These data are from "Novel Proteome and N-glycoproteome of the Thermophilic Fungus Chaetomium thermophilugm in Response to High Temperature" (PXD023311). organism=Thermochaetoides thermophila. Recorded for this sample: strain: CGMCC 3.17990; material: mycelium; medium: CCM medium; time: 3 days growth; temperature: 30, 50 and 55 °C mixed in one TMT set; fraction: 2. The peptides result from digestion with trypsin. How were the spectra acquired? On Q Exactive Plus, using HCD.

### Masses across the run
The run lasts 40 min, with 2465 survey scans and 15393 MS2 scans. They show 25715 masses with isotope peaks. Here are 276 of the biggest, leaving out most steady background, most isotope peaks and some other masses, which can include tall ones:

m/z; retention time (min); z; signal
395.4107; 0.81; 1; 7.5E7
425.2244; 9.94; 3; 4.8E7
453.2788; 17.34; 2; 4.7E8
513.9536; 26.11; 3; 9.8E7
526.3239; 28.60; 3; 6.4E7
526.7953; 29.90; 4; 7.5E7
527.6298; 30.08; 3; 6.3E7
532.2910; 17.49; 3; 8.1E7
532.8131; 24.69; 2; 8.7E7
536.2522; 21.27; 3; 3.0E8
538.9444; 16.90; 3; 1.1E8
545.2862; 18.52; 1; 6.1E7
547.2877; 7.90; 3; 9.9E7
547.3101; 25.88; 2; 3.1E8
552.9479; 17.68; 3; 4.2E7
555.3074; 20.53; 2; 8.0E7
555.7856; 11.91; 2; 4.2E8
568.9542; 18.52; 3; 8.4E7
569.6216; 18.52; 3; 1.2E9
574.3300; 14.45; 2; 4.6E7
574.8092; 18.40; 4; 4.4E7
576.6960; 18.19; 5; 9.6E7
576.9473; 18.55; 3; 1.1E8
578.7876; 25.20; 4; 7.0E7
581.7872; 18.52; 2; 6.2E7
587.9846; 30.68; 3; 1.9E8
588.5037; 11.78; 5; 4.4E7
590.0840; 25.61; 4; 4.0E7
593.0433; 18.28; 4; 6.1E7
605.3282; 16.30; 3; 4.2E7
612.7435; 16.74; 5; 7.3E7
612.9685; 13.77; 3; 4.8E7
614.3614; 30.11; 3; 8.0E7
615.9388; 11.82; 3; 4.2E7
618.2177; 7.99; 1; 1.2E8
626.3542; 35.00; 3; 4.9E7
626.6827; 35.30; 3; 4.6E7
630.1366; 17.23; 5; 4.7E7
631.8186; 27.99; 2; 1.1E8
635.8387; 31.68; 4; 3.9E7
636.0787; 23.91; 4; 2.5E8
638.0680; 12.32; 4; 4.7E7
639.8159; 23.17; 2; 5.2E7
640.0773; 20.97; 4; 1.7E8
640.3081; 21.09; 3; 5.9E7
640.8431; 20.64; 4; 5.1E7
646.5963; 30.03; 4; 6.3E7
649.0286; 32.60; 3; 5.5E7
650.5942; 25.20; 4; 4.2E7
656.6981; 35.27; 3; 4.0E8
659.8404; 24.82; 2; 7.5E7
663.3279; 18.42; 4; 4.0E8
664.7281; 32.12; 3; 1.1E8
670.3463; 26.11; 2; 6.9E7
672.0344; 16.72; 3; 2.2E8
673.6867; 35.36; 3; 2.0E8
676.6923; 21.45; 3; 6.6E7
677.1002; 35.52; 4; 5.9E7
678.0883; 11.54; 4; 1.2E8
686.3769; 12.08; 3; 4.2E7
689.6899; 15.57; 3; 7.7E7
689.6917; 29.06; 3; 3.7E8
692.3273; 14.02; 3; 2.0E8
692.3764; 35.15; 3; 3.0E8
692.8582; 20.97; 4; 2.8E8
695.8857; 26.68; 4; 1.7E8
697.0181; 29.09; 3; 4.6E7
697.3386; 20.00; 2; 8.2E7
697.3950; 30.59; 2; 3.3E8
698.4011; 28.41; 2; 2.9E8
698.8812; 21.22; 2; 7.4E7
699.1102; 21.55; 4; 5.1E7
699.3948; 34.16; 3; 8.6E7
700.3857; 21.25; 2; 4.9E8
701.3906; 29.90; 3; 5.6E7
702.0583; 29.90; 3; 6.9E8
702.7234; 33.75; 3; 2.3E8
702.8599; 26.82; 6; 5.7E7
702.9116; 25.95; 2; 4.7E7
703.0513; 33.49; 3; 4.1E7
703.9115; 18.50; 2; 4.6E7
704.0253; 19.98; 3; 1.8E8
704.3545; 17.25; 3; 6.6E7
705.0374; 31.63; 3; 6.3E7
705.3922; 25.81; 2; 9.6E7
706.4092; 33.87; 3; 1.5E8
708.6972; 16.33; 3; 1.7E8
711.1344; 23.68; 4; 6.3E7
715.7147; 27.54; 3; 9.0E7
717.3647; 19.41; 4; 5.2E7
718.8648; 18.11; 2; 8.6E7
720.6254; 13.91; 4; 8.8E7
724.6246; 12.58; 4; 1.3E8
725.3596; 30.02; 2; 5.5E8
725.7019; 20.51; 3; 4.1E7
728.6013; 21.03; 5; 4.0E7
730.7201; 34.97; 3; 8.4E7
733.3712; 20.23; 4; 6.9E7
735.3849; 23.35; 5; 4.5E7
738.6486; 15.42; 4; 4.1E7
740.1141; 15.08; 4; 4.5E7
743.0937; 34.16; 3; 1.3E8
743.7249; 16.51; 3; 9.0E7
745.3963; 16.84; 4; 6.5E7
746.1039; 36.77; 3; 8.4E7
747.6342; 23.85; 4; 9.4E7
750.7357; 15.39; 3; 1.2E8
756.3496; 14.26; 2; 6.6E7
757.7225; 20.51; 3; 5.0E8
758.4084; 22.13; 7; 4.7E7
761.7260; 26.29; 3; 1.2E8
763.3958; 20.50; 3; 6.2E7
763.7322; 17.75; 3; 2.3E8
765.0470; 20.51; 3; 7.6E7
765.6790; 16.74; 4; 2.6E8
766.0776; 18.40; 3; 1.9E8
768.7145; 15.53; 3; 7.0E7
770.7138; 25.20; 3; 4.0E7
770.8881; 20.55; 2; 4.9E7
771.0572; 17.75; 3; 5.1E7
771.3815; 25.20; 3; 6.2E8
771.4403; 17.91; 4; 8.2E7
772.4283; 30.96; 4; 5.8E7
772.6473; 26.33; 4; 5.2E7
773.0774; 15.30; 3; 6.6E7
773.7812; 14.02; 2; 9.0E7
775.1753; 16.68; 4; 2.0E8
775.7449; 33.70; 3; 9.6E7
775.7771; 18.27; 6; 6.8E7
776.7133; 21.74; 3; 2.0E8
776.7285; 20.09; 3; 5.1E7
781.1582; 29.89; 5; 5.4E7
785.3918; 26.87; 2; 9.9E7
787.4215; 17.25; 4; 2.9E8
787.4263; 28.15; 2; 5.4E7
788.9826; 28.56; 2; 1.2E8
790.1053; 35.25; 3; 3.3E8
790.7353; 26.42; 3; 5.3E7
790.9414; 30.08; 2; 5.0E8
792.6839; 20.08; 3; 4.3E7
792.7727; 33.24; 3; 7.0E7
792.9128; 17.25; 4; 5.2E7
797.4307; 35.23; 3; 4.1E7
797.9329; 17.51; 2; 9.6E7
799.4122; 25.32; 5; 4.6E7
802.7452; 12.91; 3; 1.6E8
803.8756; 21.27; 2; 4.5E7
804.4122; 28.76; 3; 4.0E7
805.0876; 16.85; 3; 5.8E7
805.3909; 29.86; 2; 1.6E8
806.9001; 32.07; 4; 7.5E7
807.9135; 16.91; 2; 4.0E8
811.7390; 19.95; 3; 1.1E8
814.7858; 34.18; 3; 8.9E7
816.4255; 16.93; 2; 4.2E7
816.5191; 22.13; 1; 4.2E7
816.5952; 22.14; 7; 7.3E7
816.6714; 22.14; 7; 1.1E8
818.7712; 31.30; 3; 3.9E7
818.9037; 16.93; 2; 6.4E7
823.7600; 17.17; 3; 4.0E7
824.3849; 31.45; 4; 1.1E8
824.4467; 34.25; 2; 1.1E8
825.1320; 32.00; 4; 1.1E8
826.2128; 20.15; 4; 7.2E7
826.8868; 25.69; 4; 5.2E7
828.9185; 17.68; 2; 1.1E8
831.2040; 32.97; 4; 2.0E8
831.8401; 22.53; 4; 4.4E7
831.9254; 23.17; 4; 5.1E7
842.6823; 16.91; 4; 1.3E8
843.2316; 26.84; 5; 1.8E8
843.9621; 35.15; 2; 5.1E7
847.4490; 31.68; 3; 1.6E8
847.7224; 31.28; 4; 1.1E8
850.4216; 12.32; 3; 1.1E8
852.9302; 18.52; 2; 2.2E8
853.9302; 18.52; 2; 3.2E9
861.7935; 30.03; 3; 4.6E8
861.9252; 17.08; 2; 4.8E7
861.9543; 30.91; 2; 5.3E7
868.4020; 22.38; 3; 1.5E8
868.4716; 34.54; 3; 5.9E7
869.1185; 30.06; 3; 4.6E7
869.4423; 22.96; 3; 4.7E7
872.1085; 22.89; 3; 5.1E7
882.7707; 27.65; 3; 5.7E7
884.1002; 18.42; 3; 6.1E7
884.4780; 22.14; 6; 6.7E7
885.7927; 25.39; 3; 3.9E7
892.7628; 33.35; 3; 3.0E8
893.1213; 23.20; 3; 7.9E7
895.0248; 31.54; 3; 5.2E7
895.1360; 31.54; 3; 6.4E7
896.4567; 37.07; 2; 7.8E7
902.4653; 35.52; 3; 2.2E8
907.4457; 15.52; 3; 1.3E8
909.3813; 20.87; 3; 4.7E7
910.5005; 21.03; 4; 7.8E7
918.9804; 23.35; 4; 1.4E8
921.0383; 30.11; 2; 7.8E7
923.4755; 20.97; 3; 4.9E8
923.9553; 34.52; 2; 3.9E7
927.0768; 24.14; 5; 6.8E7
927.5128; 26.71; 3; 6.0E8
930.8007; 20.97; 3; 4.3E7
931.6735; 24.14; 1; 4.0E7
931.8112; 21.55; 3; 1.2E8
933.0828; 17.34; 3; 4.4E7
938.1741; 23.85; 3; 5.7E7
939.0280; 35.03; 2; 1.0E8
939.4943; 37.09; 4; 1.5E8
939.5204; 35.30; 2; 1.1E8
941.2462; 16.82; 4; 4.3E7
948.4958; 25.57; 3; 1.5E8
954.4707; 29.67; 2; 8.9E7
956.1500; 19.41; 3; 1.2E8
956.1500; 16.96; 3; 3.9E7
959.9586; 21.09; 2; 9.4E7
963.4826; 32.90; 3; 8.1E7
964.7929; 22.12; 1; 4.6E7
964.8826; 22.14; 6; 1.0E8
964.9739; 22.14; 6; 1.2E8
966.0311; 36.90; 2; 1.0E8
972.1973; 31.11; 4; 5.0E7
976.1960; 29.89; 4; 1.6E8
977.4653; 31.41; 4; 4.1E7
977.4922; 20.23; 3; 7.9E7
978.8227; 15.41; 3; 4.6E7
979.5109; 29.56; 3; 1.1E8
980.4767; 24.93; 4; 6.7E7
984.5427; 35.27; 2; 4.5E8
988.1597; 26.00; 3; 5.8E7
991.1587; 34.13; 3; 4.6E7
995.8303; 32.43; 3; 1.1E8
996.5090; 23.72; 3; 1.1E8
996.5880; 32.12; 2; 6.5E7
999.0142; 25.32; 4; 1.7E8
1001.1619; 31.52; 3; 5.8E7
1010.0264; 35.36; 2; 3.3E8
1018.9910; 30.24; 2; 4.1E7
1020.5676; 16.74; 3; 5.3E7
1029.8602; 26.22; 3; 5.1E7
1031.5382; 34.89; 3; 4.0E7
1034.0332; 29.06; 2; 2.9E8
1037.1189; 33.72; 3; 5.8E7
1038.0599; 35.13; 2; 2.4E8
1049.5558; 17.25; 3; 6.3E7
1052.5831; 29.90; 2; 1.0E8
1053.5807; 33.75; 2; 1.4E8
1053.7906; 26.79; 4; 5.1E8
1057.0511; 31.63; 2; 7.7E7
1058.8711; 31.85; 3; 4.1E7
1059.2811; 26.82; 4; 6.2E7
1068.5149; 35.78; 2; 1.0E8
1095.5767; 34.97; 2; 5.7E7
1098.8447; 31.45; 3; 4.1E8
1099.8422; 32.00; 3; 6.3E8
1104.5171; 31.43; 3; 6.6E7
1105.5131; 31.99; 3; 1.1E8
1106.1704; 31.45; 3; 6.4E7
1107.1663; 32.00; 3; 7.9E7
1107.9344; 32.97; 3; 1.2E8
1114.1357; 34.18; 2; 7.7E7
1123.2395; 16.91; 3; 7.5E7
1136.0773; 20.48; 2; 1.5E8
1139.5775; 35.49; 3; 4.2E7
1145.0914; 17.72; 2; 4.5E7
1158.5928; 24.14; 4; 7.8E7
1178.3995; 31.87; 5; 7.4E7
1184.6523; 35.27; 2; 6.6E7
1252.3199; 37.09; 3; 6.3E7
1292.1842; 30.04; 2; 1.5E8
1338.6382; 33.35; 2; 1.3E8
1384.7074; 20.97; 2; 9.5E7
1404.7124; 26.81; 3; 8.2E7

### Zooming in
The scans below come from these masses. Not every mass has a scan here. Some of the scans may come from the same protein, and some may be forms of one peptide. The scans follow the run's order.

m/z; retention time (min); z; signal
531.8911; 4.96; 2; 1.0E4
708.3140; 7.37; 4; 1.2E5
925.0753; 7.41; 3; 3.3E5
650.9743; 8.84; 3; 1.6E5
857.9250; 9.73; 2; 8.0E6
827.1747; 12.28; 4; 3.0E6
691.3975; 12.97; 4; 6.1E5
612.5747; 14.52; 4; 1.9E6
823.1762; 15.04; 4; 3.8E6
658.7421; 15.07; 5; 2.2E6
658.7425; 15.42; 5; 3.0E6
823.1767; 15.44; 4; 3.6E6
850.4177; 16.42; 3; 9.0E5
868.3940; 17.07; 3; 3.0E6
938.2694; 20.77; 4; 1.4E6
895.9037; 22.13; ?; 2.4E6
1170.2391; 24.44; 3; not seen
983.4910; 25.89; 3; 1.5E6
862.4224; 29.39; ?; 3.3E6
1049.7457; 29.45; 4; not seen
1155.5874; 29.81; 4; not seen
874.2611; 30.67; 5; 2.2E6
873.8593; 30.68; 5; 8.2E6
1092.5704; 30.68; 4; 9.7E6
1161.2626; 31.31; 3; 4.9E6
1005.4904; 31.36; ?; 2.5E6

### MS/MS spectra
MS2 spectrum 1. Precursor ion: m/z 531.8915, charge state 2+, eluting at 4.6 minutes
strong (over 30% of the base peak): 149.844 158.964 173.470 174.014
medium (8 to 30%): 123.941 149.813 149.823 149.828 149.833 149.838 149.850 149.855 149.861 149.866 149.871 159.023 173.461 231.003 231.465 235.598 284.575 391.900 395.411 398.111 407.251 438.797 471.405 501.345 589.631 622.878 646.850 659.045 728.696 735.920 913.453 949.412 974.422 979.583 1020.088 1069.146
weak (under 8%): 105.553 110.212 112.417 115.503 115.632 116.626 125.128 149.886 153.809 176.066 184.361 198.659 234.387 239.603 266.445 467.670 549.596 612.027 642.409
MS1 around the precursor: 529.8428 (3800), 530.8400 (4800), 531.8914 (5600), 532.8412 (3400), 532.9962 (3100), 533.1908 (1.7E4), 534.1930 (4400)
Leading candidate: unidentified

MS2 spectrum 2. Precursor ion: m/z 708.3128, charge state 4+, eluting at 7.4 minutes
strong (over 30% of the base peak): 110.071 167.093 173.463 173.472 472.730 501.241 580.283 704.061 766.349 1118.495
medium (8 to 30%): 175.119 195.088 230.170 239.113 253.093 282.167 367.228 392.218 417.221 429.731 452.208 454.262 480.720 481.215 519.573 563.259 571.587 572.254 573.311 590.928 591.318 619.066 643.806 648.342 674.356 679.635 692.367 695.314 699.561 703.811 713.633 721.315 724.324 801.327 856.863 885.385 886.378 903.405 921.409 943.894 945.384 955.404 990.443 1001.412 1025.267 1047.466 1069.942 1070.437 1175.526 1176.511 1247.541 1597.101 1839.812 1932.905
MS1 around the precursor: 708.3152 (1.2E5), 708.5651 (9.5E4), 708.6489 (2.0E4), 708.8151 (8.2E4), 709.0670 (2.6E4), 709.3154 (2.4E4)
Leading candidate: [+229.1629]-HSHTHDGVEC[+57.0215]H[+57.0215]EGASHGEYGANR (75%)
Source protein: Phospholipase (CTHT_0038480, G0S8L2, Chaetomium thermophilum), if the peptide is right
Assigned peaks: 110.071: H immonium; 167.093: internal HG-CO; 175.119: y1; 195.088: internal HG; 230.170: whole tag; 239.113: internal HT; 253.093: internal HD; 367.228: b1; 417.221: y4; 452.208: y8++; 454.262: b2; 472.730: b6++; 481.215: y13+++; 501.241: b7++; 563.259: y5-NH3; 571.587: b12+++; 573.311: b3-H2O; 580.283: y5; 591.318: b3; 674.356: b4-H2O; 692.367: b4; 695.314: b10++; 703.811: precursor-H2O++++; 704.061: precursor-NH3++++; 713.633: y19+++; 721.315: y13++; 766.349: y7; 801.327: y14++; 856.863: b12++; 885.385: b13++; 886.378: y8-NH3; 903.405: y8; 943.894: y17++; 955.404: b15-H2O++; 990.443: y9; 1001.412: y18++; 1069.942: y19++; 1070.437: y19++ isotope; 1118.495: y11; 1247.541: y12

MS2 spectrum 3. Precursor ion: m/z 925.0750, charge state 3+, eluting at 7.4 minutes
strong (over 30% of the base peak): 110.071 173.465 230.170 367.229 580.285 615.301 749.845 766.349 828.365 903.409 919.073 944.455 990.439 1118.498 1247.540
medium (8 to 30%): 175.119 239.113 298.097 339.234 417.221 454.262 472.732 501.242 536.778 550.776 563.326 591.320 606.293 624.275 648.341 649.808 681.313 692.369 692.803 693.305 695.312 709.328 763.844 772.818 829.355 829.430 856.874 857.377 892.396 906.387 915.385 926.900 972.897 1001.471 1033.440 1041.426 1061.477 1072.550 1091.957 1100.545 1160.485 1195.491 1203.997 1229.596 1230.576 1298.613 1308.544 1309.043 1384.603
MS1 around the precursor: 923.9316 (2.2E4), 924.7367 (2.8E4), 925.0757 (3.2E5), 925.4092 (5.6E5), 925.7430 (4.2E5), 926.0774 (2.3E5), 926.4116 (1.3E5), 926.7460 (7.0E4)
Leading candidate: [+229.1629]-HSHTHDGVEC[+57.0215]HEGASHGEYGANR (99%)
Source protein: Phospholipase (CTHT_0038480, G0S8L2, Chaetomium thermophilum)
Assigned peaks: 110.071: H immonium; 175.119: y1; 230.170: whole tag; 239.113: internal HT; 298.097: internal C[+57.0215]H; 339.234: a1; 367.229: b1; 417.221: y4; 454.262: b2; 472.732: b6++; 501.242: b7++; 550.776: b8++; 563.326: a3; 580.285: y5; 591.320: b3; 606.293: b9-H2O++; 615.301: b9++; 624.275: y12++; 692.369: b4; 692.803: y13++; 693.305: y13++ isotope; 695.312: b10++; 709.328: y6; 763.844: b11++; 766.349: y7; 772.818: y14++; 828.365: b12++; 829.430: b5; 856.874: b13++; 857.377: b13++ isotope; 892.396: b14++; 903.409: y8; 906.387: y17-H2O++; 915.385: y17++; 919.073: precursor-H2O+++; 926.900: b15-H2O++; 944.455: b6; 972.897: y18++; 990.439: y9; 1001.471: b7; 1041.426: y19++; 1061.477: y10; 1072.550: a8; 1091.957: y20++; 1100.545: b8; 1118.498: y11; 1160.485: y21++; 1195.491: y22-NH3++; 1203.997: y22++; 1229.596: b9; 1247.540: y12; 1384.603: y13

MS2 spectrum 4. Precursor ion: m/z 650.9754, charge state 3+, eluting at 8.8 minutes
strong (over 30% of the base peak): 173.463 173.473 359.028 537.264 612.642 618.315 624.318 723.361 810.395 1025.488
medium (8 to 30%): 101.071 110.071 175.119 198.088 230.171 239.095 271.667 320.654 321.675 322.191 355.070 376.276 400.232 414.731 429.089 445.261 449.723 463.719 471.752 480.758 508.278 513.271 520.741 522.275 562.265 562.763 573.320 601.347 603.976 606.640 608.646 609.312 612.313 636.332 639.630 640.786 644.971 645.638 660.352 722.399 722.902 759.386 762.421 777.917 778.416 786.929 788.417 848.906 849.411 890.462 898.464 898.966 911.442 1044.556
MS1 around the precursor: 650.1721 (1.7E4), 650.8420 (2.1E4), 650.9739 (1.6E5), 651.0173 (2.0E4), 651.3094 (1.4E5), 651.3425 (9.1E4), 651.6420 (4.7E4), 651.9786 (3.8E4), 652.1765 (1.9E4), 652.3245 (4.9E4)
Leading candidate: [+229.1629]-RSS[+79.9663]TGQNTSSVSSSTR (70%) or [+229.1629]-RS[+79.9663]STGQNTSSVSSSTR (30%)
Source protein: Uncharacterized protein (CTHT_0064360, G0SEN3, Chaetomium thermophilum)
Assigned peaks (first sequence): 101.071: Q immonium; 175.119: y1; 230.171: whole tag; 271.667: b3-H3PO4++; 320.654: b3++; 322.191: b4-H3PO4++; 414.731: b6-H3PO4++; 463.719: b6++; 471.752: b7-H3PO4++; 520.741: b7++; 522.275: b8-H3PO4++; 537.264: y5; 562.265: b8-H2O++; 562.763: b8-H2O++ isotope; 609.312: b10-H3PO4++; 612.313: a3; 618.315: precursor-H3PO4+++; 636.332: y6; 644.971: precursor-H2O+++; 723.361: y7; 810.395: y8; 911.442: y9; 1025.488: y10

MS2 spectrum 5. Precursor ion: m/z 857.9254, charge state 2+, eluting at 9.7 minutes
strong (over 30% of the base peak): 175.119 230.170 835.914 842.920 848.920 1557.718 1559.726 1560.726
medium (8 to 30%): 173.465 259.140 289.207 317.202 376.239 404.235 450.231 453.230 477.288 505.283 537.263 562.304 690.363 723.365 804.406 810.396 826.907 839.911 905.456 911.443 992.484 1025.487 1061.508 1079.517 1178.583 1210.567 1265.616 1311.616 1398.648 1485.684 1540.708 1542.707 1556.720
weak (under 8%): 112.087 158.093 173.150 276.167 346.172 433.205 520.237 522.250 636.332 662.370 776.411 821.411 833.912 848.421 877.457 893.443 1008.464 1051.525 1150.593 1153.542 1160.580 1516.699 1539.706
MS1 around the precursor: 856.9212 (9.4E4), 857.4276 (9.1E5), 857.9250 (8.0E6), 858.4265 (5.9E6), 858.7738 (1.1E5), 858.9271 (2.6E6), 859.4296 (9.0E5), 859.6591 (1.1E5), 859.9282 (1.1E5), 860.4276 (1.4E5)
Leading candidate: [+229.1629]-SSTGQNTSSVSSSTR (99%)
Source protein: Uncharacterized protein (CTHT_0064360, G0SEN3, Chaetomium thermophilum)
Assigned peaks: 112.087: R-NH3 immonium; 158.093: y1-NH3; 175.119: y1; 230.170: whole tag; 259.140: y2-NH3; 276.167: y2; 289.207: a1; 317.202: b1; 346.172: y3-NH3; 376.239: a2; 404.235: b2; 433.205: y4-NH3; 450.231: y4; 477.288: a3; 505.283: b3; 520.237: y5-NH3; 537.263: y5; 562.304: b4; 636.332: y6; 662.370: a5; 690.363: b5; 723.365: y7; 776.411: a6; 804.406: b6; 810.396: y8; 848.920: precursor-H2O++; 877.457: a7; 905.456: b7; 911.443: y9; 992.484: b8; 1008.464: y10-NH3; 1025.487: y10; 1051.525: a9; 1061.508: b9-H2O; 1079.517: b9; 1150.593: a10; 1153.542: y11; 1160.580: b10-H2O; 1178.583: b10; 1210.567: y12; 1265.616: b11; 1311.616: y13; 1398.648: y14

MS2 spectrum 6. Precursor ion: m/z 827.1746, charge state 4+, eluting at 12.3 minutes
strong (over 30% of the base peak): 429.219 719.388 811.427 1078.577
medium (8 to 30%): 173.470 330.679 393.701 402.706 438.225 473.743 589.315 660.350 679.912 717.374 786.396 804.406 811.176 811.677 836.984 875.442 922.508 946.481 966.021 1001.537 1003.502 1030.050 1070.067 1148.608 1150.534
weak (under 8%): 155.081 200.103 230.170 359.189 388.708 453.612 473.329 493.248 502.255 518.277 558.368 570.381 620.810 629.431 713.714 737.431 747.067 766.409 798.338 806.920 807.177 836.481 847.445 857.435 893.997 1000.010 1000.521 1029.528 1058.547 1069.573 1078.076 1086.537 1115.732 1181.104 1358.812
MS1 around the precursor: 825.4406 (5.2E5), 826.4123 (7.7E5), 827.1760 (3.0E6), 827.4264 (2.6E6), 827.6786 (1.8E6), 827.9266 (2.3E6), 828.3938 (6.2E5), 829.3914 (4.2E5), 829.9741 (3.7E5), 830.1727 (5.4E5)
Leading candidate: [+229.1629]-GGSSAAGSAAGM[+15.9949]PGASGNAQN[+0.9840]QDK[+229.1629]ERPK[+229.1629] (75%) or [+229.1629]-GGSSAAGSAAGM[+15.9949]PGASGN[+0.9840]AQNQDK[+229.1629]ERPK[+229.1629] (25%)
Source protein: Sm domain-containing protein (CTHT_0011670, G0S0Y4, Chaetomium thermophilum)
Assigned peaks (first sequence): 155.081: internal PG; 200.103: internal AQ; 230.170: whole tag; 453.612: y7+++; 473.329: y2; 518.277: b4; 558.368: y5++; 589.315: b5; 629.431: y3; 660.350: b6; 679.912: y7++; 717.374: b7; 719.388: y16+++; 737.431: y8++; 786.396: b8-H2O; 804.406: b8; 811.176: precursor-CH4SO++++; 811.427: precursor-CH4SO++++ isotope; 811.677: precursor-CH4SO++++ 2nd isotope; 847.445: a9; 857.435: b9-H2O; 875.442: b9; 893.997: y11++; 922.508: y12++; 946.481: b10; 966.021: y13++; 1001.537: y14++; 1003.502: b11; 1030.050: y15++; 1069.573: y16-H2O++; 1070.067: y16-NH3++; 1078.577: y16++; 1086.537: b12-CH4SO; 1115.732: y5; 1150.534: b12; 1358.812: y7

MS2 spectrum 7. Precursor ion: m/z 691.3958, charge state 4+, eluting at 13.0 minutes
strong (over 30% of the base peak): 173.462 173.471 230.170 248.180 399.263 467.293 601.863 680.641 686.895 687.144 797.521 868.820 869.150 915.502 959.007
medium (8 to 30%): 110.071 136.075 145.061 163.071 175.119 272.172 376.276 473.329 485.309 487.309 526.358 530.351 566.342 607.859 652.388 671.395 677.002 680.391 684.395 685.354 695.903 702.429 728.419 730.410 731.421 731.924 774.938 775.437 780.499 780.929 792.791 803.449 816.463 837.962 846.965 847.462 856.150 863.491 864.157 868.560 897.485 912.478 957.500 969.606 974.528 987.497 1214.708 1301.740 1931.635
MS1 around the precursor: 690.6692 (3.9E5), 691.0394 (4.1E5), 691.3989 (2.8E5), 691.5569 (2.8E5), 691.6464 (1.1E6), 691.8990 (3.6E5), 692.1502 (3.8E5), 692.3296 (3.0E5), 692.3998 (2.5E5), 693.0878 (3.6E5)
Leading candidate: [+229.1629]-SASTK[+229.1629]PTATSASGSTTAPAK[+229.1629]PR (99%)
Source protein: C3H1-type domain-containing protein (CTHT_0062660, G0SE68, Chaetomium thermophilum)
Assigned peaks: 145.061: internal SG; 175.119: y1; 230.170: whole tag; 272.172: y2; 399.263: y5++; 467.293: b5++; 485.309: y7++; 526.358: internal PAK[+229.1629]; 566.342: b7++; 601.863: b8++; 607.859: y10++; 652.388: b9++; 686.895: y12++; 687.144: precursor-NH3++++; 695.903: b10++; 730.410: y13++; 731.421: b11++; 731.924: b11++ isotope; 774.938: b12++; 780.499: y5-NH3; 780.929: y14++; 797.521: y5; 803.449: b13++; 837.962: b14-H2O++; 846.965: b14++; 847.462: b14++ isotope; 863.491: b21+++; 868.560: y6; 897.485: b15++; 915.502: y17++; 969.606: y7; 974.528: b17-H2O++; 1214.708: y10; 1301.740: y11

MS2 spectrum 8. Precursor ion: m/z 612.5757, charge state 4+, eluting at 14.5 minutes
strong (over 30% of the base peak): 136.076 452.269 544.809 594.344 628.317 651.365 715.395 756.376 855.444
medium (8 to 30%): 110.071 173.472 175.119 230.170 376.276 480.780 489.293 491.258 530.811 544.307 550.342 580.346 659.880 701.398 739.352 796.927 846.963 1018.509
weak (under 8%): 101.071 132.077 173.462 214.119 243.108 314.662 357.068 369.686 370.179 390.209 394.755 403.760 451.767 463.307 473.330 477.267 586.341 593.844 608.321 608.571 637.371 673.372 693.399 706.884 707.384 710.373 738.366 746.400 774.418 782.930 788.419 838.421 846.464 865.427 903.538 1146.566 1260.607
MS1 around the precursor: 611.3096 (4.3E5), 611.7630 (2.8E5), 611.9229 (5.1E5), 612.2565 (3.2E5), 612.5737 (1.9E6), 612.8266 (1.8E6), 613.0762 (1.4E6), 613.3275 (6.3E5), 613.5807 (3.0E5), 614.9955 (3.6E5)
Leading candidate: [+229.1629]-GK[+229.1629]GSN[+0.9840]GQVNQYVQHTQSR (98%)
Source protein: LisH domain-containing protein (CTHT_0047260, G0S9V0, Chaetomium thermophilum)
Assigned peaks: 101.071: Q immonium; 110.071: H immonium; 136.076: Y immonium; 175.119: y1; 214.119: internal VN; 230.170: whole tag; 243.108: internal NQ; 314.662: y5++; 369.686: y6-H2O++; 370.179: y6-NH3++; 390.209: y3; 394.755: b4++; 452.269: b5++; 480.780: b6++; 491.258: y4; 544.809: b7++; 594.344: b8++; 608.321: precursor-NH3++++; 608.571: precursor-NH3++++ isotope; 628.317: y5; 651.365: b9++; 706.884: b10-NH3++; 707.384: b10-NH3++ isotope; 715.395: b10++; 738.366: y6-H2O; 739.352: y6-NH3; 756.376: y6; 788.419: b11-NH3++; 796.927: b11++; 838.421: y7-NH3; 846.464: b12++; 846.963: b12++ isotope; 855.444: y7; 903.538: b5; 1018.509: y8; 1146.566: y9; 1260.607: y10

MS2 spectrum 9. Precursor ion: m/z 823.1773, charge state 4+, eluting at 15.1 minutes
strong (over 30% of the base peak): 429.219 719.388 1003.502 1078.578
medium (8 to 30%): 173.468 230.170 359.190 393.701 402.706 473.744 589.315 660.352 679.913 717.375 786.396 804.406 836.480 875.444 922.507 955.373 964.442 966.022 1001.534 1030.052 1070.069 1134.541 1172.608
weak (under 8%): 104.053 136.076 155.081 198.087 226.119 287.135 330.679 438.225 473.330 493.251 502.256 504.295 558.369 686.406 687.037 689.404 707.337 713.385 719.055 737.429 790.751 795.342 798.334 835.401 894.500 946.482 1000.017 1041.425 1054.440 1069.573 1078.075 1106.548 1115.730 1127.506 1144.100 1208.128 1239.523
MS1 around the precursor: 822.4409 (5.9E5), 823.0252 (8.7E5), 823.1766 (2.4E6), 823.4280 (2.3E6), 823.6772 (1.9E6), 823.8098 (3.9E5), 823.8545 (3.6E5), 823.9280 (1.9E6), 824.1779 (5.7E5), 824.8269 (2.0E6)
Leading candidate: [+229.1629]-GGSSAAGSAAGMPGASGNAQN[+0.9840]QDK[+229.1629]ERPK[+229.1629] (50%) or [+229.1629]-GGSSAAGSAAGMPGASGN[+0.9840]AQNQDK[+229.1629]ERPK[+229.1629] (45%)
Source protein: Sm domain-containing protein (CTHT_0011670, G0S0Y4, Chaetomium thermophilum)
Assigned peaks (first sequence): 104.053: M immonium; 155.081: internal PG; 226.119: internal PGA; 230.170: whole tag; 287.135: internal SAAG; 473.330: y2; 558.369: y5++; 589.315: b5; 660.352: b6; 679.913: y7++; 687.037: y15+++; 717.375: b7; 719.388: y16+++; 737.429: y8++; 786.396: b8-H2O; 804.406: b8; 875.444: b9; 922.507: y12++; 946.482: b10; 966.022: y13++; 1001.534: y14++; 1003.502: b11; 1030.052: y15++; 1069.573: y16-H2O++; 1070.069: y16-NH3++; 1078.578: y16++; 1106.548: a12; 1115.730: y5; 1134.541: b12; 1144.100: y17++; 1172.608: y18++; 1208.128: y19++

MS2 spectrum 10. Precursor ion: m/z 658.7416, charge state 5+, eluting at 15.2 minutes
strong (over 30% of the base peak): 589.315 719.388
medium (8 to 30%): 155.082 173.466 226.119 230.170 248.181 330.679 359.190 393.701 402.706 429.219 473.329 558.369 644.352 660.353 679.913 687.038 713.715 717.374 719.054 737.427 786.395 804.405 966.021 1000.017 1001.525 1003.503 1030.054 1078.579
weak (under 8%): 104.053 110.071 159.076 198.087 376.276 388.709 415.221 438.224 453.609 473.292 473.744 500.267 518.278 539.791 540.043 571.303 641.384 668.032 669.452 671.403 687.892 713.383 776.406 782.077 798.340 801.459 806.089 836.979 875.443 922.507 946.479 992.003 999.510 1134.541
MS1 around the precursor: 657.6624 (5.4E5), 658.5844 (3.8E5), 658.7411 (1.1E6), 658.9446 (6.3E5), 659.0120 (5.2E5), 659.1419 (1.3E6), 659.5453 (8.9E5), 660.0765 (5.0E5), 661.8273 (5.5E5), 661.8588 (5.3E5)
Leading candidate: [+229.1629]-GGSSAAGSAAGMPGASGNAQN[+0.9840]QDK[+229.1629]ERPK[+229.1629] (95%)
Source protein: Sm domain-containing protein (CTHT_0011670, G0S0Y4, Chaetomium thermophilum)
Assigned peaks: 104.053: M immonium; 155.082: internal PG; 159.076: internal SA; 226.119: internal PGA; 230.170: whole tag; 376.276: y1; 453.609: y7+++; 473.292: internal DK[+229.1629]; 473.329: y2; 500.267: b4-H2O; 518.278: b4; 558.369: y5++; 571.303: b5-H2O; 589.315: b5; 644.352: y13+++; 660.353: b6; 668.032: y14+++; 671.403: y7-NH3++; 679.913: y7++; 687.038: y15+++; 717.374: b7; 719.388: y16+++; 737.427: y8++; 776.406: a8; 782.077: y18+++; 786.395: b8-H2O; 801.459: y9++; 804.405: b8; 836.979: y10++; 875.443: b9; 922.507: y12++; 946.479: b10; 966.021: y13++; 1003.503: b11; 1030.054: y15++; 1078.579: y16++; 1134.541: b12

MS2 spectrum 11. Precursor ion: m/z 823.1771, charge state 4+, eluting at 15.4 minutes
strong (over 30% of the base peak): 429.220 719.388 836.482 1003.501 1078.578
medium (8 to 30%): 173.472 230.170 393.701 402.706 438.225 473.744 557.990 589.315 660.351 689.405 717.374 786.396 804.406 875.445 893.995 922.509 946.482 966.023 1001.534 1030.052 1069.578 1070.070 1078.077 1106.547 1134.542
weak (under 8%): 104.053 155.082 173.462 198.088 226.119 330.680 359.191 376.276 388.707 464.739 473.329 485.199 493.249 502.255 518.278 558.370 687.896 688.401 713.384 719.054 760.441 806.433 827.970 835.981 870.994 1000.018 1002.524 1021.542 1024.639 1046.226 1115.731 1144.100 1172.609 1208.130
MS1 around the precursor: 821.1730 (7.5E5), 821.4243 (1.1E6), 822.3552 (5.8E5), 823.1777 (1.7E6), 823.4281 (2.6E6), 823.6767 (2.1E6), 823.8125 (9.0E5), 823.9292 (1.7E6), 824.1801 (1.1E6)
Same neutral mass as scan 10, at another charge and at about the same time. A modification may sit on another residue here, which would move the fragments between the two sites. Shared peaks include that scan's y1, y2, y5++, y12++, y13++, y15++, y16++ and y16+++.
Leading candidate: [+229.1629]-GGSSAAGSAAGMPGASGN[+0.9840]AQNQDK[+229.1629]ERPK[+229.1629] (95%)
Source protein: Sm domain-containing protein (CTHT_0011670, G0S0Y4, Chaetomium thermophilum)
Assigned peaks: 104.053: M immonium; 155.082: internal PG; 226.119: internal PGA; 230.170: whole tag; 376.276: y1; 473.329: y2; 485.199: internal PGASGN[+0.9840]; 518.278: b4; 557.990: y10+++; 558.370: y5++; 589.315: b5; 660.351: b6; 717.374: b7; 719.388: y16+++; 786.396: b8-H2O; 804.406: b8; 827.970: y10-NH3++; 836.482: y10++; 875.445: b9; 893.995: y11++; 922.509: y12++; 946.482: b10; 966.023: y13++; 1001.534: y14++; 1003.501: b11; 1021.542: y15-NH3++; 1030.052: y15++; 1069.578: y16-H2O++; 1070.070: y16-NH3++; 1078.578: y16++; 1106.547: a12; 1115.731: y5; 1134.542: b12; 1144.100: y17++; 1172.609: y18++; 1208.130: y19++

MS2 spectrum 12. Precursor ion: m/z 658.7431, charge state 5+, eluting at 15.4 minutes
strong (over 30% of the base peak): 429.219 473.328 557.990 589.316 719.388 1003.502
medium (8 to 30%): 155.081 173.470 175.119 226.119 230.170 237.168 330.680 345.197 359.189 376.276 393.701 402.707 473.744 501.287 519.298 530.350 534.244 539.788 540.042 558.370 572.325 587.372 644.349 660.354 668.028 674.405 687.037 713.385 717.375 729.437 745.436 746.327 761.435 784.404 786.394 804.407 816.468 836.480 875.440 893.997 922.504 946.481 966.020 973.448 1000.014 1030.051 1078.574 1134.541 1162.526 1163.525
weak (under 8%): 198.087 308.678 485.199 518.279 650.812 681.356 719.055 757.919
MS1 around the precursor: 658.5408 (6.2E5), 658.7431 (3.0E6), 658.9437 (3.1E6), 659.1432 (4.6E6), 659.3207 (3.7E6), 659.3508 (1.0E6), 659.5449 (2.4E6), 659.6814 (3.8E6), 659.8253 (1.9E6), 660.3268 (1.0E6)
The same neutral mass as scan 11, at another charge and at about the same time. Recurring here: scan 11's y10++, y10+++, y11++, y12++, y13++, y15++, y16++ and y16+++.
Leading candidate: [+229.1629]-GGSSAAGSAAGMPGASGN[+0.9840]AQNQDK[+229.1629]ERPK[+229.1629] (90%)
Source protein: Sm domain-containing protein (CTHT_0011670, G0S0Y4, Chaetomium thermophilum)
Assigned peaks: 155.081: internal PG; 226.119: internal PGA; 230.170: whole tag; 237.168: y2++; 376.276: y1; 473.328: y2; 485.199: internal PGASGN[+0.9840]; 518.279: b4; 557.990: y10+++; 558.370: y5++; 589.316: b5; 644.349: y13+++; 660.354: b6; 668.028: y14+++; 687.037: y15+++; 717.375: b7; 719.388: y16+++; 786.394: b8-H2O; 804.407: b8; 836.480: y10++; 875.440: b9; 893.997: y11++; 922.504: y12++; 946.481: b10; 966.020: y13++; 1003.502: b11; 1030.051: y15++; 1078.574: y16++; 1134.541: b12

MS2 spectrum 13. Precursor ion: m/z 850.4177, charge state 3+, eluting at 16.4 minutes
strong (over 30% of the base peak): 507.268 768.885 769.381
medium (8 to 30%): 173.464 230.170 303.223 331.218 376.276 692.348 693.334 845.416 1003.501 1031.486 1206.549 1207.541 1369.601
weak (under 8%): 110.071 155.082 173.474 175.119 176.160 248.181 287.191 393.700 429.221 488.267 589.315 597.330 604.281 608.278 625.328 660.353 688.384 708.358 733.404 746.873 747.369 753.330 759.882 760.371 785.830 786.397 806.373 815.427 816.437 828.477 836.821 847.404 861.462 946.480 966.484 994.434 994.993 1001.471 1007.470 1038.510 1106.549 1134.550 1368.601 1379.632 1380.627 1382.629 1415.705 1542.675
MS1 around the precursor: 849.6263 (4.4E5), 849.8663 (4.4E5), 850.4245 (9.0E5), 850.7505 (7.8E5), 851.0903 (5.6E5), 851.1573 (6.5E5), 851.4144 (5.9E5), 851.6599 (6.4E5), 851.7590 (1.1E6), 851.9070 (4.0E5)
Relative to scan 10, this peptide measures about 740.44 Da lighter. Recurring here: that scan's b5, b6, b10, b11, b12 and y1. Moved by the same mass, divided by the ion's charge: that scan's y16++ to 708.358 (y12++ here).
Leading candidate: [+229.1629]-GGSSAAGSAAGMPGASGNAQNQDK[+229.1629] (90%)
Source protein: Sm domain-containing protein (CTHT_0011670, G0S0Y4, Chaetomium thermophilum)
Assigned peaks: 230.170: whole tag; 287.191: b1; 376.276: y1; 589.315: b5; 660.353: b6; 708.358: y12++; 733.404: y4; 786.397: b8-H2O; 861.462: y5; 946.480: b10; 1003.501: b11; 1106.549: a12; 1134.550: b12; 1415.705: y12

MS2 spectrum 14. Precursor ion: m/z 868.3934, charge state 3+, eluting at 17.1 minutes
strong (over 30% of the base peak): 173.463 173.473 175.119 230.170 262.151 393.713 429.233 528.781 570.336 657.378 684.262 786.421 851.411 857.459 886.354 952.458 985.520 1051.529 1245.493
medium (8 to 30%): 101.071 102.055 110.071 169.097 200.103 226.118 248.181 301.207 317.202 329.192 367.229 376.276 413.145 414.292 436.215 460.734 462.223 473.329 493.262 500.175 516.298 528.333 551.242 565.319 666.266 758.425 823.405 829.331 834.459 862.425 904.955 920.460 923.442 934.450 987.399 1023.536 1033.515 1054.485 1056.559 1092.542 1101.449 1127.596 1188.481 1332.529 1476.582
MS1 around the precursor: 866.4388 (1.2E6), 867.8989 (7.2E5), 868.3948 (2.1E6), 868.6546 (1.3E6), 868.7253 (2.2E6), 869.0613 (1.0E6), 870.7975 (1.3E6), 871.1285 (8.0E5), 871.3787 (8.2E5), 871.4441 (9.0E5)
Leading candidate: [+229.1629]-AINEEAQAAGSSGSNTGYDDSSSR (99%)
Source protein: Ubiquitin-like domain-containing protein (CTHT_0034870, G0S6G8, Chaetomium thermophilum)
Assigned peaks: 101.071: Q immonium; 102.055: E immonium; 175.119: y1; 200.103: internal AQ; 230.170: whole tag; 262.151: y2; 301.207: b1; 414.292: b2; 436.215: y4; 528.333: b3; 551.242: y5; 657.378: b4; 666.266: y6; 758.425: a5; 786.421: b5; 829.331: y7; 857.459: b6; 886.354: y8; 985.520: b7; 987.399: y9; 1056.559: b8; 1101.449: y10; 1127.596: b9; 1188.481: y11; 1245.493: y12; 1332.529: y13; 1476.582: y15

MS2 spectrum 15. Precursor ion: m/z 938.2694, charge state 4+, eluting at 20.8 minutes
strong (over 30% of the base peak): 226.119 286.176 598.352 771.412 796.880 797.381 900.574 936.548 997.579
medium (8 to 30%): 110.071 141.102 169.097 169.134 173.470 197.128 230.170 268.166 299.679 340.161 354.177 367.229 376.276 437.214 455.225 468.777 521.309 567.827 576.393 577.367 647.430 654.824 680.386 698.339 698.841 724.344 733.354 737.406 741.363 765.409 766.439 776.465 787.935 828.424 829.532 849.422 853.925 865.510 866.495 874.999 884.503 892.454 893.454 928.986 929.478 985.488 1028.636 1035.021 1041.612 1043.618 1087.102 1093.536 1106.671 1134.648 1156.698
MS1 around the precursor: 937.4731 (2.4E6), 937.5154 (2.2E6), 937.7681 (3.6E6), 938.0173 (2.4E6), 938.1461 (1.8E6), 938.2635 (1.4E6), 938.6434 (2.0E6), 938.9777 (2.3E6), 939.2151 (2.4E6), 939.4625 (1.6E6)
Leading candidate: [+229.1629]-RPDPAVAPTPQNTPANAAPISSHAQQPGVASIK[+229.1629] as its M+3 isotope (98%)
Source protein: Putative nucleosome assembly protein (CTHT_0028090, G0S7G8, Chaetomium thermophilum)
Assigned peaks: 110.071: H immonium; 230.170: whole tag; 268.166: internal PAV; 299.679: b3++; 340.161: internal PQN; 354.177: internal QQP; 376.276: y1; 468.777: b7++; 567.827: b9++; 576.393: y3; 598.352: b3; 647.430: y4; 680.386: b11++; 737.406: b12++; 766.439: b5; 787.935: b13++; 865.510: b6; 874.999: y15++; 900.574: y7; 936.548: b7; 1028.636: y8; 1087.102: y20++; 1134.648: b9; 1156.698: y9

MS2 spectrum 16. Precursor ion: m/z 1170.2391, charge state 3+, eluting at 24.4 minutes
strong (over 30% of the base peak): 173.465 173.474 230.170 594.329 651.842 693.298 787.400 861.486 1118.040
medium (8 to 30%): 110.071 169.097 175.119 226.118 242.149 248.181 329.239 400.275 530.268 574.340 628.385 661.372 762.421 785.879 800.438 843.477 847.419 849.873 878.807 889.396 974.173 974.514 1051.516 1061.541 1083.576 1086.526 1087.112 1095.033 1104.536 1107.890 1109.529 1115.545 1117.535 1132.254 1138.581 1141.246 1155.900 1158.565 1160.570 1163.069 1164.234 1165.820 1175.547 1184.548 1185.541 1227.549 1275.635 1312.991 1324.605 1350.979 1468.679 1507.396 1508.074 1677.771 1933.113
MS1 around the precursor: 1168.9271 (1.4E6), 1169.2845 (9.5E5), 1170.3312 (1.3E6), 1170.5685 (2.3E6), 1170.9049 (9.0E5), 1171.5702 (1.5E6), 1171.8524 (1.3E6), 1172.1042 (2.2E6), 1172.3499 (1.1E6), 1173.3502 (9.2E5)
Leading candidate: [+229.1629]-GSSLSTVPSDDGASAATSDVGDDSSTLLRPNSGR (90%)
Source protein: UDENN domain-containing protein (CTHT_0004700, G0RXY2, Chaetomium thermophilum)
Assigned peaks: 175.119: y1; 230.170: whole tag; 530.268: y5; 574.340: b4; 594.329: y11++; 651.842: y12++; 661.372: b5; 762.421: b6; 787.400: y15++; 843.477: b7-H2O; 861.486: b7; 1117.535: y23++; 1118.040: y23++ isotope; 1164.234: precursor-H2O+++; 1275.635: b11; 1324.605: y27++

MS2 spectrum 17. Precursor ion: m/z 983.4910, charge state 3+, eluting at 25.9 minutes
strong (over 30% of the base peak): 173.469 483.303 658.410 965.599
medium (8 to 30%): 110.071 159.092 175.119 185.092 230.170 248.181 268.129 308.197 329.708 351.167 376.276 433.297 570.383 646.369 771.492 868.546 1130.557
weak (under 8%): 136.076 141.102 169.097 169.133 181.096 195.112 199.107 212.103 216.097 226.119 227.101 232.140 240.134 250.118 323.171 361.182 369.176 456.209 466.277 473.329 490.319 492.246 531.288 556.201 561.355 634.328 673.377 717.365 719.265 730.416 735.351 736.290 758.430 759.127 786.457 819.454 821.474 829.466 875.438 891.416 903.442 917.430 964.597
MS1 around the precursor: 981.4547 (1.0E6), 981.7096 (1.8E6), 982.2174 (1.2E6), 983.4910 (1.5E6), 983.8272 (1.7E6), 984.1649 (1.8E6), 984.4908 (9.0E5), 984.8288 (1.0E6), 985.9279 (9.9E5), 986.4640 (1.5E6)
Leading candidate: DGATNNYSTSPTSSTPSTTLPPLPQGK[+229.1629] (90%)
Source protein: Putative polyadenylation factor (CTHT_0057470, G0SCJ6, Chaetomium thermophilum)
Assigned peaks: 136.076: Y immonium; 181.096: internal PT-H2O; 185.092: internal SP; 195.112: internal PP; 199.107: internal PT; 216.097: a3; 226.119: internal PQ; 230.170: whole tag; 308.197: internal LPP; 329.708: y4++; 376.276: y1; 433.297: y2; 483.303: y7++; 556.201: b6-NH3; 561.355: y3; 658.410: y4; 719.265: b7-NH3; 736.290: b7; 771.492: y5; 868.546: y6; 965.599: y7

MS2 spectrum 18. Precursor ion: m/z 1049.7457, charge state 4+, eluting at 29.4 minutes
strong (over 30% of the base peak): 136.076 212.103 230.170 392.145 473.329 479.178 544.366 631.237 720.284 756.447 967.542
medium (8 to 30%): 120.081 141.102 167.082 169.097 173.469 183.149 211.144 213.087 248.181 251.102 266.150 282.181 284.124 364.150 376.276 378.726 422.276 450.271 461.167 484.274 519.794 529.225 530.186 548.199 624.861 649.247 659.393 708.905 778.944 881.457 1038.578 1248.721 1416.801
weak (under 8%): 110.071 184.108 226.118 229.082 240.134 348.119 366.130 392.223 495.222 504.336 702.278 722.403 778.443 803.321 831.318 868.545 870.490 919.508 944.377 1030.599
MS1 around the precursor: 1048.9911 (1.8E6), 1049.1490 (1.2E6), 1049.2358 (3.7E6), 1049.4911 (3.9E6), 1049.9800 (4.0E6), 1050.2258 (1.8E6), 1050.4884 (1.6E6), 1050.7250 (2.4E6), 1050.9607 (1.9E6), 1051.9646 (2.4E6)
Leading candidate: unknown

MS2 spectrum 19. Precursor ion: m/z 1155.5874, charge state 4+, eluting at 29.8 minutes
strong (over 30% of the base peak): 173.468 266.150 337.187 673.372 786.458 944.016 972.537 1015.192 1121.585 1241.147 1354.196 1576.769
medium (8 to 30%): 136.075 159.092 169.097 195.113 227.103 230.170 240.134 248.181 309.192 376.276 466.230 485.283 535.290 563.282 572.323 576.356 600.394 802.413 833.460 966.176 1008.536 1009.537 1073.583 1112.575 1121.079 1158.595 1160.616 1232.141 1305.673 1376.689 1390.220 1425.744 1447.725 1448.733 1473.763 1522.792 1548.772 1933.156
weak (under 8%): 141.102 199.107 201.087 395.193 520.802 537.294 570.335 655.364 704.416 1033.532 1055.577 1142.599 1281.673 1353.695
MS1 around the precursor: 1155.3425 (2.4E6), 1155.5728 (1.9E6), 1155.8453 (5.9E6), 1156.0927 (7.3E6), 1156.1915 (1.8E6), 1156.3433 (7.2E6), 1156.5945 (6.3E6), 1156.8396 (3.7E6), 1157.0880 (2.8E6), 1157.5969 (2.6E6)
Leading candidate: [+229.1629]-DNLTLWTSSEAEPPAAPEPAAPEEPK[+229.1629]QEAAAEEQK[+229.1629]AE (99%)
Source protein: Putative 14-3-3 protein (CTHT_0054410, G0SBQ5, Chaetomium thermophilum)
Assigned peaks: 141.102: internal PA-CO; 159.092: W immonium; 169.097: internal PA; 195.113: internal PP; 199.107: internal EP-CO; 201.087: y2-H2O; 227.103: internal EP; 230.170: whole tag; 240.134: internal PAA; 266.150: internal PPA; 337.187: internal PPAA; 395.193: internal AEPP; 466.230: internal PAAPE; 563.282: internal PPAAPE; 572.323: b3; 576.356: y3; 655.364: b4-H2O; 673.372: b4; 704.416: y4; 786.458: b5; 833.460: y5; 944.016: y13++; 972.537: b6; 1008.536: y14++; 1015.192: y25+++; 1033.532: y7; 1055.577: b7-H2O; 1073.583: b7; 1112.575: y16-H2O++; 1121.585: y16++; 1142.599: b8-H2O; 1158.595: y9-NH3; 1160.616: b8; 1232.141: y19-H2O++; 1241.147: y19++; 1305.673: y20++; 1354.196: y21++; 1376.689: b10; 1447.725: b11; 1448.733: b11 isotope; 1473.763: y24++; 1548.772: a12; 1576.769: b12

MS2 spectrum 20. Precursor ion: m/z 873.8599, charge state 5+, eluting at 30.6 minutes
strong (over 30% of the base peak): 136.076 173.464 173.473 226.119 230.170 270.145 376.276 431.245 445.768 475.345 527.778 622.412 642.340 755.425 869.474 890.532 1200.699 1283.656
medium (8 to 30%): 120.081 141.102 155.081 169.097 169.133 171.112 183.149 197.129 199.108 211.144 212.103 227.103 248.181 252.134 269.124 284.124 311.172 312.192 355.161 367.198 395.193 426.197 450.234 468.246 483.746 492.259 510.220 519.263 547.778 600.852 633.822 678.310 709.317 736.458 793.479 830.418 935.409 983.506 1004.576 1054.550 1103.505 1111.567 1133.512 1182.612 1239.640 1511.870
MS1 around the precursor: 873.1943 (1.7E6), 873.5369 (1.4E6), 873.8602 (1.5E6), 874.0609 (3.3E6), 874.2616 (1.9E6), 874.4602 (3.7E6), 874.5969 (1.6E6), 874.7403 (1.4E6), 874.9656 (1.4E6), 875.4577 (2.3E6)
Leading candidate: [+229.1629]-SNPNLNNAGATPAPEPDAPQEAPTPATPITPVNPGNFVK[+229.1629] as its M+1 isotope (90%)
Source protein: LisH domain-containing protein (CTHT_0047260, G0S9V0, Chaetomium thermophilum)
Assigned peaks: 120.081: F immonium; 141.102: internal PA-CO; 155.081: internal PG; 169.097: internal PA; 169.133: internal PV-CO; 171.112: internal TP-CO; 183.149: internal PI-CO; 197.129: internal PV; 199.108: internal TP; 211.144: internal PI; 212.103: internal NP; 226.119: internal PQ; 227.103: internal PE; 230.170: whole tag; 252.134: internal ATP-H2O; 269.124: internal NPG; 270.145: internal ATP; 284.124: internal PDA; 311.172: internal PVN; 312.192: internal TPI; 355.161: internal PQE; 367.198: internal TPAP; 376.276: y1; 395.193: internal PAPE; 426.197: internal APQE; 431.245: b2; 445.768: y6++; 468.246: internal PTPAT; 475.345: y2; 510.220: internal PEPDA; 600.852: y9++; 622.412: y3; 642.340: b4; 736.458: y4; 755.425: b5; 793.479: y5; 869.474: b6; 890.532: y6; 983.506: b7; 1004.576: y7; 1054.550: b8; 1111.567: b9; 1182.612: b10; 1200.699: y9; 1283.656: b11; 1511.870: y12

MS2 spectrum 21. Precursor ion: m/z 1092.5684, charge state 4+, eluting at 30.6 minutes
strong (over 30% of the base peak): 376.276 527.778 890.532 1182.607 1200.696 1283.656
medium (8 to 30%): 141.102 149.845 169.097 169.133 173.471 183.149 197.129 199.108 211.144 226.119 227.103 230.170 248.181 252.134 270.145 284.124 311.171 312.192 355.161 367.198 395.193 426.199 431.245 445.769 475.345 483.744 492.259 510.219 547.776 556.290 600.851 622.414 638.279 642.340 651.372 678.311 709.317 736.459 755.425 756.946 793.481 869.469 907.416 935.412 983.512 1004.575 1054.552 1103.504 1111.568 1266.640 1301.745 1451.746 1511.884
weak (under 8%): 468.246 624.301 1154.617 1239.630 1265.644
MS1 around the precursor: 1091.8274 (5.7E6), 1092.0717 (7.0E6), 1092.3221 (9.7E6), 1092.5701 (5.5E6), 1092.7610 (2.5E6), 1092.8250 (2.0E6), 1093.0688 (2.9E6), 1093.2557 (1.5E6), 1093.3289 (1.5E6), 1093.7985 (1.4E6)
Leading candidate: [+229.1629]-SNPNLNNAGATPAPEPDAPQEAPTPATPITPVNPGNFVK[+229.1629] as its M+3 isotope (70%) or [+229.1629]-SNPNLNNAGATPAPEPDAPQ[+0.9840]EAPTPATPITPVNPGNFVK[+229.1629] as its M+2 isotope (25%)
Source protein: LisH domain-containing protein (CTHT_0047260, G0S9V0, Chaetomium thermophilum)
Assigned peaks (first sequence): 141.102: internal PA-CO; 169.097: internal PA; 169.133: internal PV-CO; 183.149: internal PI-CO; 197.129: internal PV; 199.108: internal TP; 211.144: internal PI; 226.119: internal PQ; 227.103: internal PE; 230.170: whole tag; 252.134: internal ATP-H2O; 270.145: internal ATP; 284.124: internal PDA; 311.171: internal PVN; 312.192: internal TPI; 355.161: internal PQE; 367.198: internal TPAP; 376.276: y1; 395.193: internal PAPE; 426.199: internal APQE; 431.245: b2; 445.769: y6++; 468.246: internal PTPAT; 475.345: y2; 510.219: internal PEPDA; 600.851: y9++; 622.414: y3; 624.301: internal PQEAPT; 638.279: internal PDAPQE; 642.340: b4; 651.372: y10++; 736.459: y4; 755.425: b5; 793.481: y5; 869.469: b6; 890.532: y6; 983.512: b7; 1004.575: y7; 1054.552: b8; 1111.568: b9; 1154.617: a10; 1182.607: b10; 1200.696: y9; 1265.644: b11-H2O; 1266.640: b11-NH3; 1283.656: b11; 1301.745: y10; 1451.746: b13; 1511.884: y12

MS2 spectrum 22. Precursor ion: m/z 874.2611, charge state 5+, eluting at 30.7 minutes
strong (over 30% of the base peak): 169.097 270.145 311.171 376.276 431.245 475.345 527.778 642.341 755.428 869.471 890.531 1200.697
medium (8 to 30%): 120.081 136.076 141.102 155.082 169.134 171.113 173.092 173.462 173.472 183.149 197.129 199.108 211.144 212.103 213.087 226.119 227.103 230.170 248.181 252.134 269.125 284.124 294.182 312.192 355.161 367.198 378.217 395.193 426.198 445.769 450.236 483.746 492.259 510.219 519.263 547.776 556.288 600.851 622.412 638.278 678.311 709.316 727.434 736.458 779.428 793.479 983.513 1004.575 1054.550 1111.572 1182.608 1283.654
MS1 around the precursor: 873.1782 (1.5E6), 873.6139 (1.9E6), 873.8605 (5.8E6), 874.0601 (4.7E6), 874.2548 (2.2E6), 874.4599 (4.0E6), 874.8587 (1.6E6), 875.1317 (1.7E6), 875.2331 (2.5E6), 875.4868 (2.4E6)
Leading candidate: [+229.1629]-SNPNLNNAGATPAPEPDAPQEAPTPATPITPVNPGNFVK[+229.1629] as its M+3 isotope (90%)
Source protein: LisH domain-containing protein (CTHT_0047260, G0S9V0, Chaetomium thermophilum)
Assigned peaks: 120.081: F immonium; 141.102: internal PA-CO; 155.082: internal PG; 169.097: internal PA; 169.134: internal PV-CO; 171.113: internal TP-CO; 173.092: internal AT; 183.149: internal PI-CO; 197.129: internal PV; 199.108: internal TP; 211.144: internal PI; 212.103: internal NP; 213.087: internal PD; 226.119: internal PQ; 227.103: internal PE; 230.170: whole tag; 252.134: internal ATP-H2O; 269.125: internal NPG; 270.145: internal ATP; 284.124: internal PDA; 294.182: internal TPI-H2O; 311.171: internal PVN; 312.192: internal TPI; 355.161: internal PQE; 367.198: internal TPAP; 376.276: y1; 395.193: internal PAPE; 426.198: internal APQE; 431.245: b2; 445.769: y6++; 475.345: y2; 510.219: internal PEPDA; 600.851: y9++; 622.412: y3; 638.278: internal PDAPQE; 642.341: b4; 727.434: a5; 736.458: y4; 755.428: b5; 793.479: y5; 869.471: b6; 890.531: y6; 983.513: b7; 1004.575: y7; 1054.550: b8; 1111.572: b9; 1182.608: b10; 1200.697: y9; 1283.654: b11

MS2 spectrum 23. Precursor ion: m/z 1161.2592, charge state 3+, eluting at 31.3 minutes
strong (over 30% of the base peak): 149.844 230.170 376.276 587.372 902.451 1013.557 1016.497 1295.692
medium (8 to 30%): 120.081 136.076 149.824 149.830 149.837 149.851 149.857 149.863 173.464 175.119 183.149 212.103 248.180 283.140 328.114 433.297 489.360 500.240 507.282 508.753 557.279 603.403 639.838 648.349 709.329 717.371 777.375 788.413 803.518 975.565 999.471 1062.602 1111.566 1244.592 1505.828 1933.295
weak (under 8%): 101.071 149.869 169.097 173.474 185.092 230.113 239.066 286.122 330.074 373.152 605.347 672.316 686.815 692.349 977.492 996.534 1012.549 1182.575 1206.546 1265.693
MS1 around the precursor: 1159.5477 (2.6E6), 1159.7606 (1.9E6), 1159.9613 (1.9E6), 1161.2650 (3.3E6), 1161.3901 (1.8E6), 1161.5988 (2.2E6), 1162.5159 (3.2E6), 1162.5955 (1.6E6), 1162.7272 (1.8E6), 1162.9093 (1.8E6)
Leading candidate: no confident match

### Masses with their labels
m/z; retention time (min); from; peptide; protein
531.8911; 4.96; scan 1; not assigned; -
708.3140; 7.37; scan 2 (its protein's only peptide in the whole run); [+229.1629]-HSHTHDGVEC[+57.0215]H[+57.0215]EGASHGEYGANR (uncertain); Phospholipase (G0S8L2), if the peptide is right (rests on one peptide)
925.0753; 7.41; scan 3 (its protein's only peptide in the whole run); [+229.1629]-HSHTHDGVEC[+57.0215]HEGASHGEYGANR; Phospholipase (G0S8L2) (rests on one peptide)
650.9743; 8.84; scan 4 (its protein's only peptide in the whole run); [+229.1629]-RSS[+79.9663]TGQNTSSVSSSTR (site uncertain); Uncharacterized protein (G0SEN3) (rests on one peptide)
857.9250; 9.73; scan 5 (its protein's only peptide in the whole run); [+229.1629]-SSTGQNTSSVSSSTR; Uncharacterized protein (G0SEN3) (rests on one peptide)
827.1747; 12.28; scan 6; [+229.1629]-GGSSAAGSAAGM[+15.9949]PGASGNAQN[+0.9840]QDK[+229.1629]ERPK[+229.1629] (site uncertain); Sm domain-containing protein (G0S0Y4)
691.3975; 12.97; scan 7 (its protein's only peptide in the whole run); [+229.1629]-SASTK[+229.1629]PTATSASGSTTAPAK[+229.1629]PR; C3H1-type domain-containing protein (G0SE68) (rests on one peptide)
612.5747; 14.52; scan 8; [+229.1629]-GK[+229.1629]GSN[+0.9840]GQVNQYVQHTQSR; LisH domain-containing protein (G0S9V0)
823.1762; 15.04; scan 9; [+229.1629]-GGSSAAGSAAGMPGASGNAQN[+0.9840]QDK[+229.1629]ERPK[+229.1629] (site uncertain); Sm domain-containing protein (G0S0Y4)
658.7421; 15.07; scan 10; [+229.1629]-GGSSAAGSAAGMPGASGNAQN[+0.9840]QDK[+229.1629]ERPK[+229.1629]; Sm domain-containing protein (G0S0Y4)
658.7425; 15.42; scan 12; [+229.1629]-GGSSAAGSAAGMPGASGN[+0.9840]AQNQDK[+229.1629]ERPK[+229.1629]; Sm domain-containing protein (G0S0Y4)
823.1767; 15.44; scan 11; [+229.1629]-GGSSAAGSAAGMPGASGN[+0.9840]AQNQDK[+229.1629]ERPK[+229.1629]; Sm domain-containing protein (G0S0Y4)
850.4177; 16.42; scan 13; [+229.1629]-GGSSAAGSAAGMPGASGNAQNQDK[+229.1629]; Sm domain-containing protein (G0S0Y4)
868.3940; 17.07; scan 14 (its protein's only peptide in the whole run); [+229.1629]-AINEEAQAAGSSGSNTGYDDSSSR; Ubiquitin-like domain-containing protein (G0S6G8) (rests on one peptide)
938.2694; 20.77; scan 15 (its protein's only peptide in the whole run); [+229.1629]-RPDPAVAPTPQNTPANAAPISSHAQQPGVASIK[+229.1629] as its M+3 isotope; Putative nucleosome assembly protein (G0S7G8) (rests on one peptide)
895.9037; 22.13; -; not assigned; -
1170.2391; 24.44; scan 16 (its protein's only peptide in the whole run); [+229.1629]-GSSLSTVPSDDGASAATSDVGDDSSTLLRPNSGR; UDENN domain-containing protein (G0RXY2) (rests on one peptide)
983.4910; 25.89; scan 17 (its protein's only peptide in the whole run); DGATNNYSTSPTSSTPSTTLPPLPQGK[+229.1629]; Putative polyadenylation factor (G0SCJ6) (rests on one peptide)
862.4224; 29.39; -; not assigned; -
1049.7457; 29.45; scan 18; not assigned; -
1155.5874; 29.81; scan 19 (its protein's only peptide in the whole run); [+229.1629]-DNLTLWTSSEAEPPAAPEPAAPEEPK[+229.1629]QEAAAEEQK[+229.1629]AE; Putative 14-3-3 protein (G0SBQ5) (rests on one peptide)
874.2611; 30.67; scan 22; [+229.1629]-SNPNLNNAGATPAPEPDAPQEAPTPATPITPVNPGNFVK[+229.1629] as its M+3 isotope; LisH domain-containing protein (G0S9V0)
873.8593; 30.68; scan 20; [+229.1629]-SNPNLNNAGATPAPEPDAPQEAPTPATPITPVNPGNFVK[+229.1629] as its M+1 isotope; LisH domain-containing protein (G0S9V0)
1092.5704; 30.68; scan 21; [+229.1629]-SNPNLNNAGATPAPEPDAPQEAPTPATPITPVNPGNFVK[+229.1629] as its M+3 isotope (uncertain); LisH domain-containing protein (G0S9V0)
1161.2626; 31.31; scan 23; not assigned; -
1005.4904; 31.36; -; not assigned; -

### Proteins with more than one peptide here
- Scans 4 and 5: 2 peptides of Uncharacterized protein (CTHT_0064360, G0SEN3, Chaetomium thermophilum). These scans cover residues 135-150 of its 416 residues.
- Scans 6, 9, 10, 11, 12 and 13: 2 peptides of Sm domain-containing protein (CTHT_0011670, G0S0Y4, Chaetomium thermophilum). These scans cover residues 31-58 of its 148 residues.
- Scans 8, 20, 21 and 22: 2 peptides of LisH domain-containing protein (CTHT_0047260, G0S9V0, Chaetomium thermophilum). These scans cover residues 157-174 and 698-736 of its 849 residues.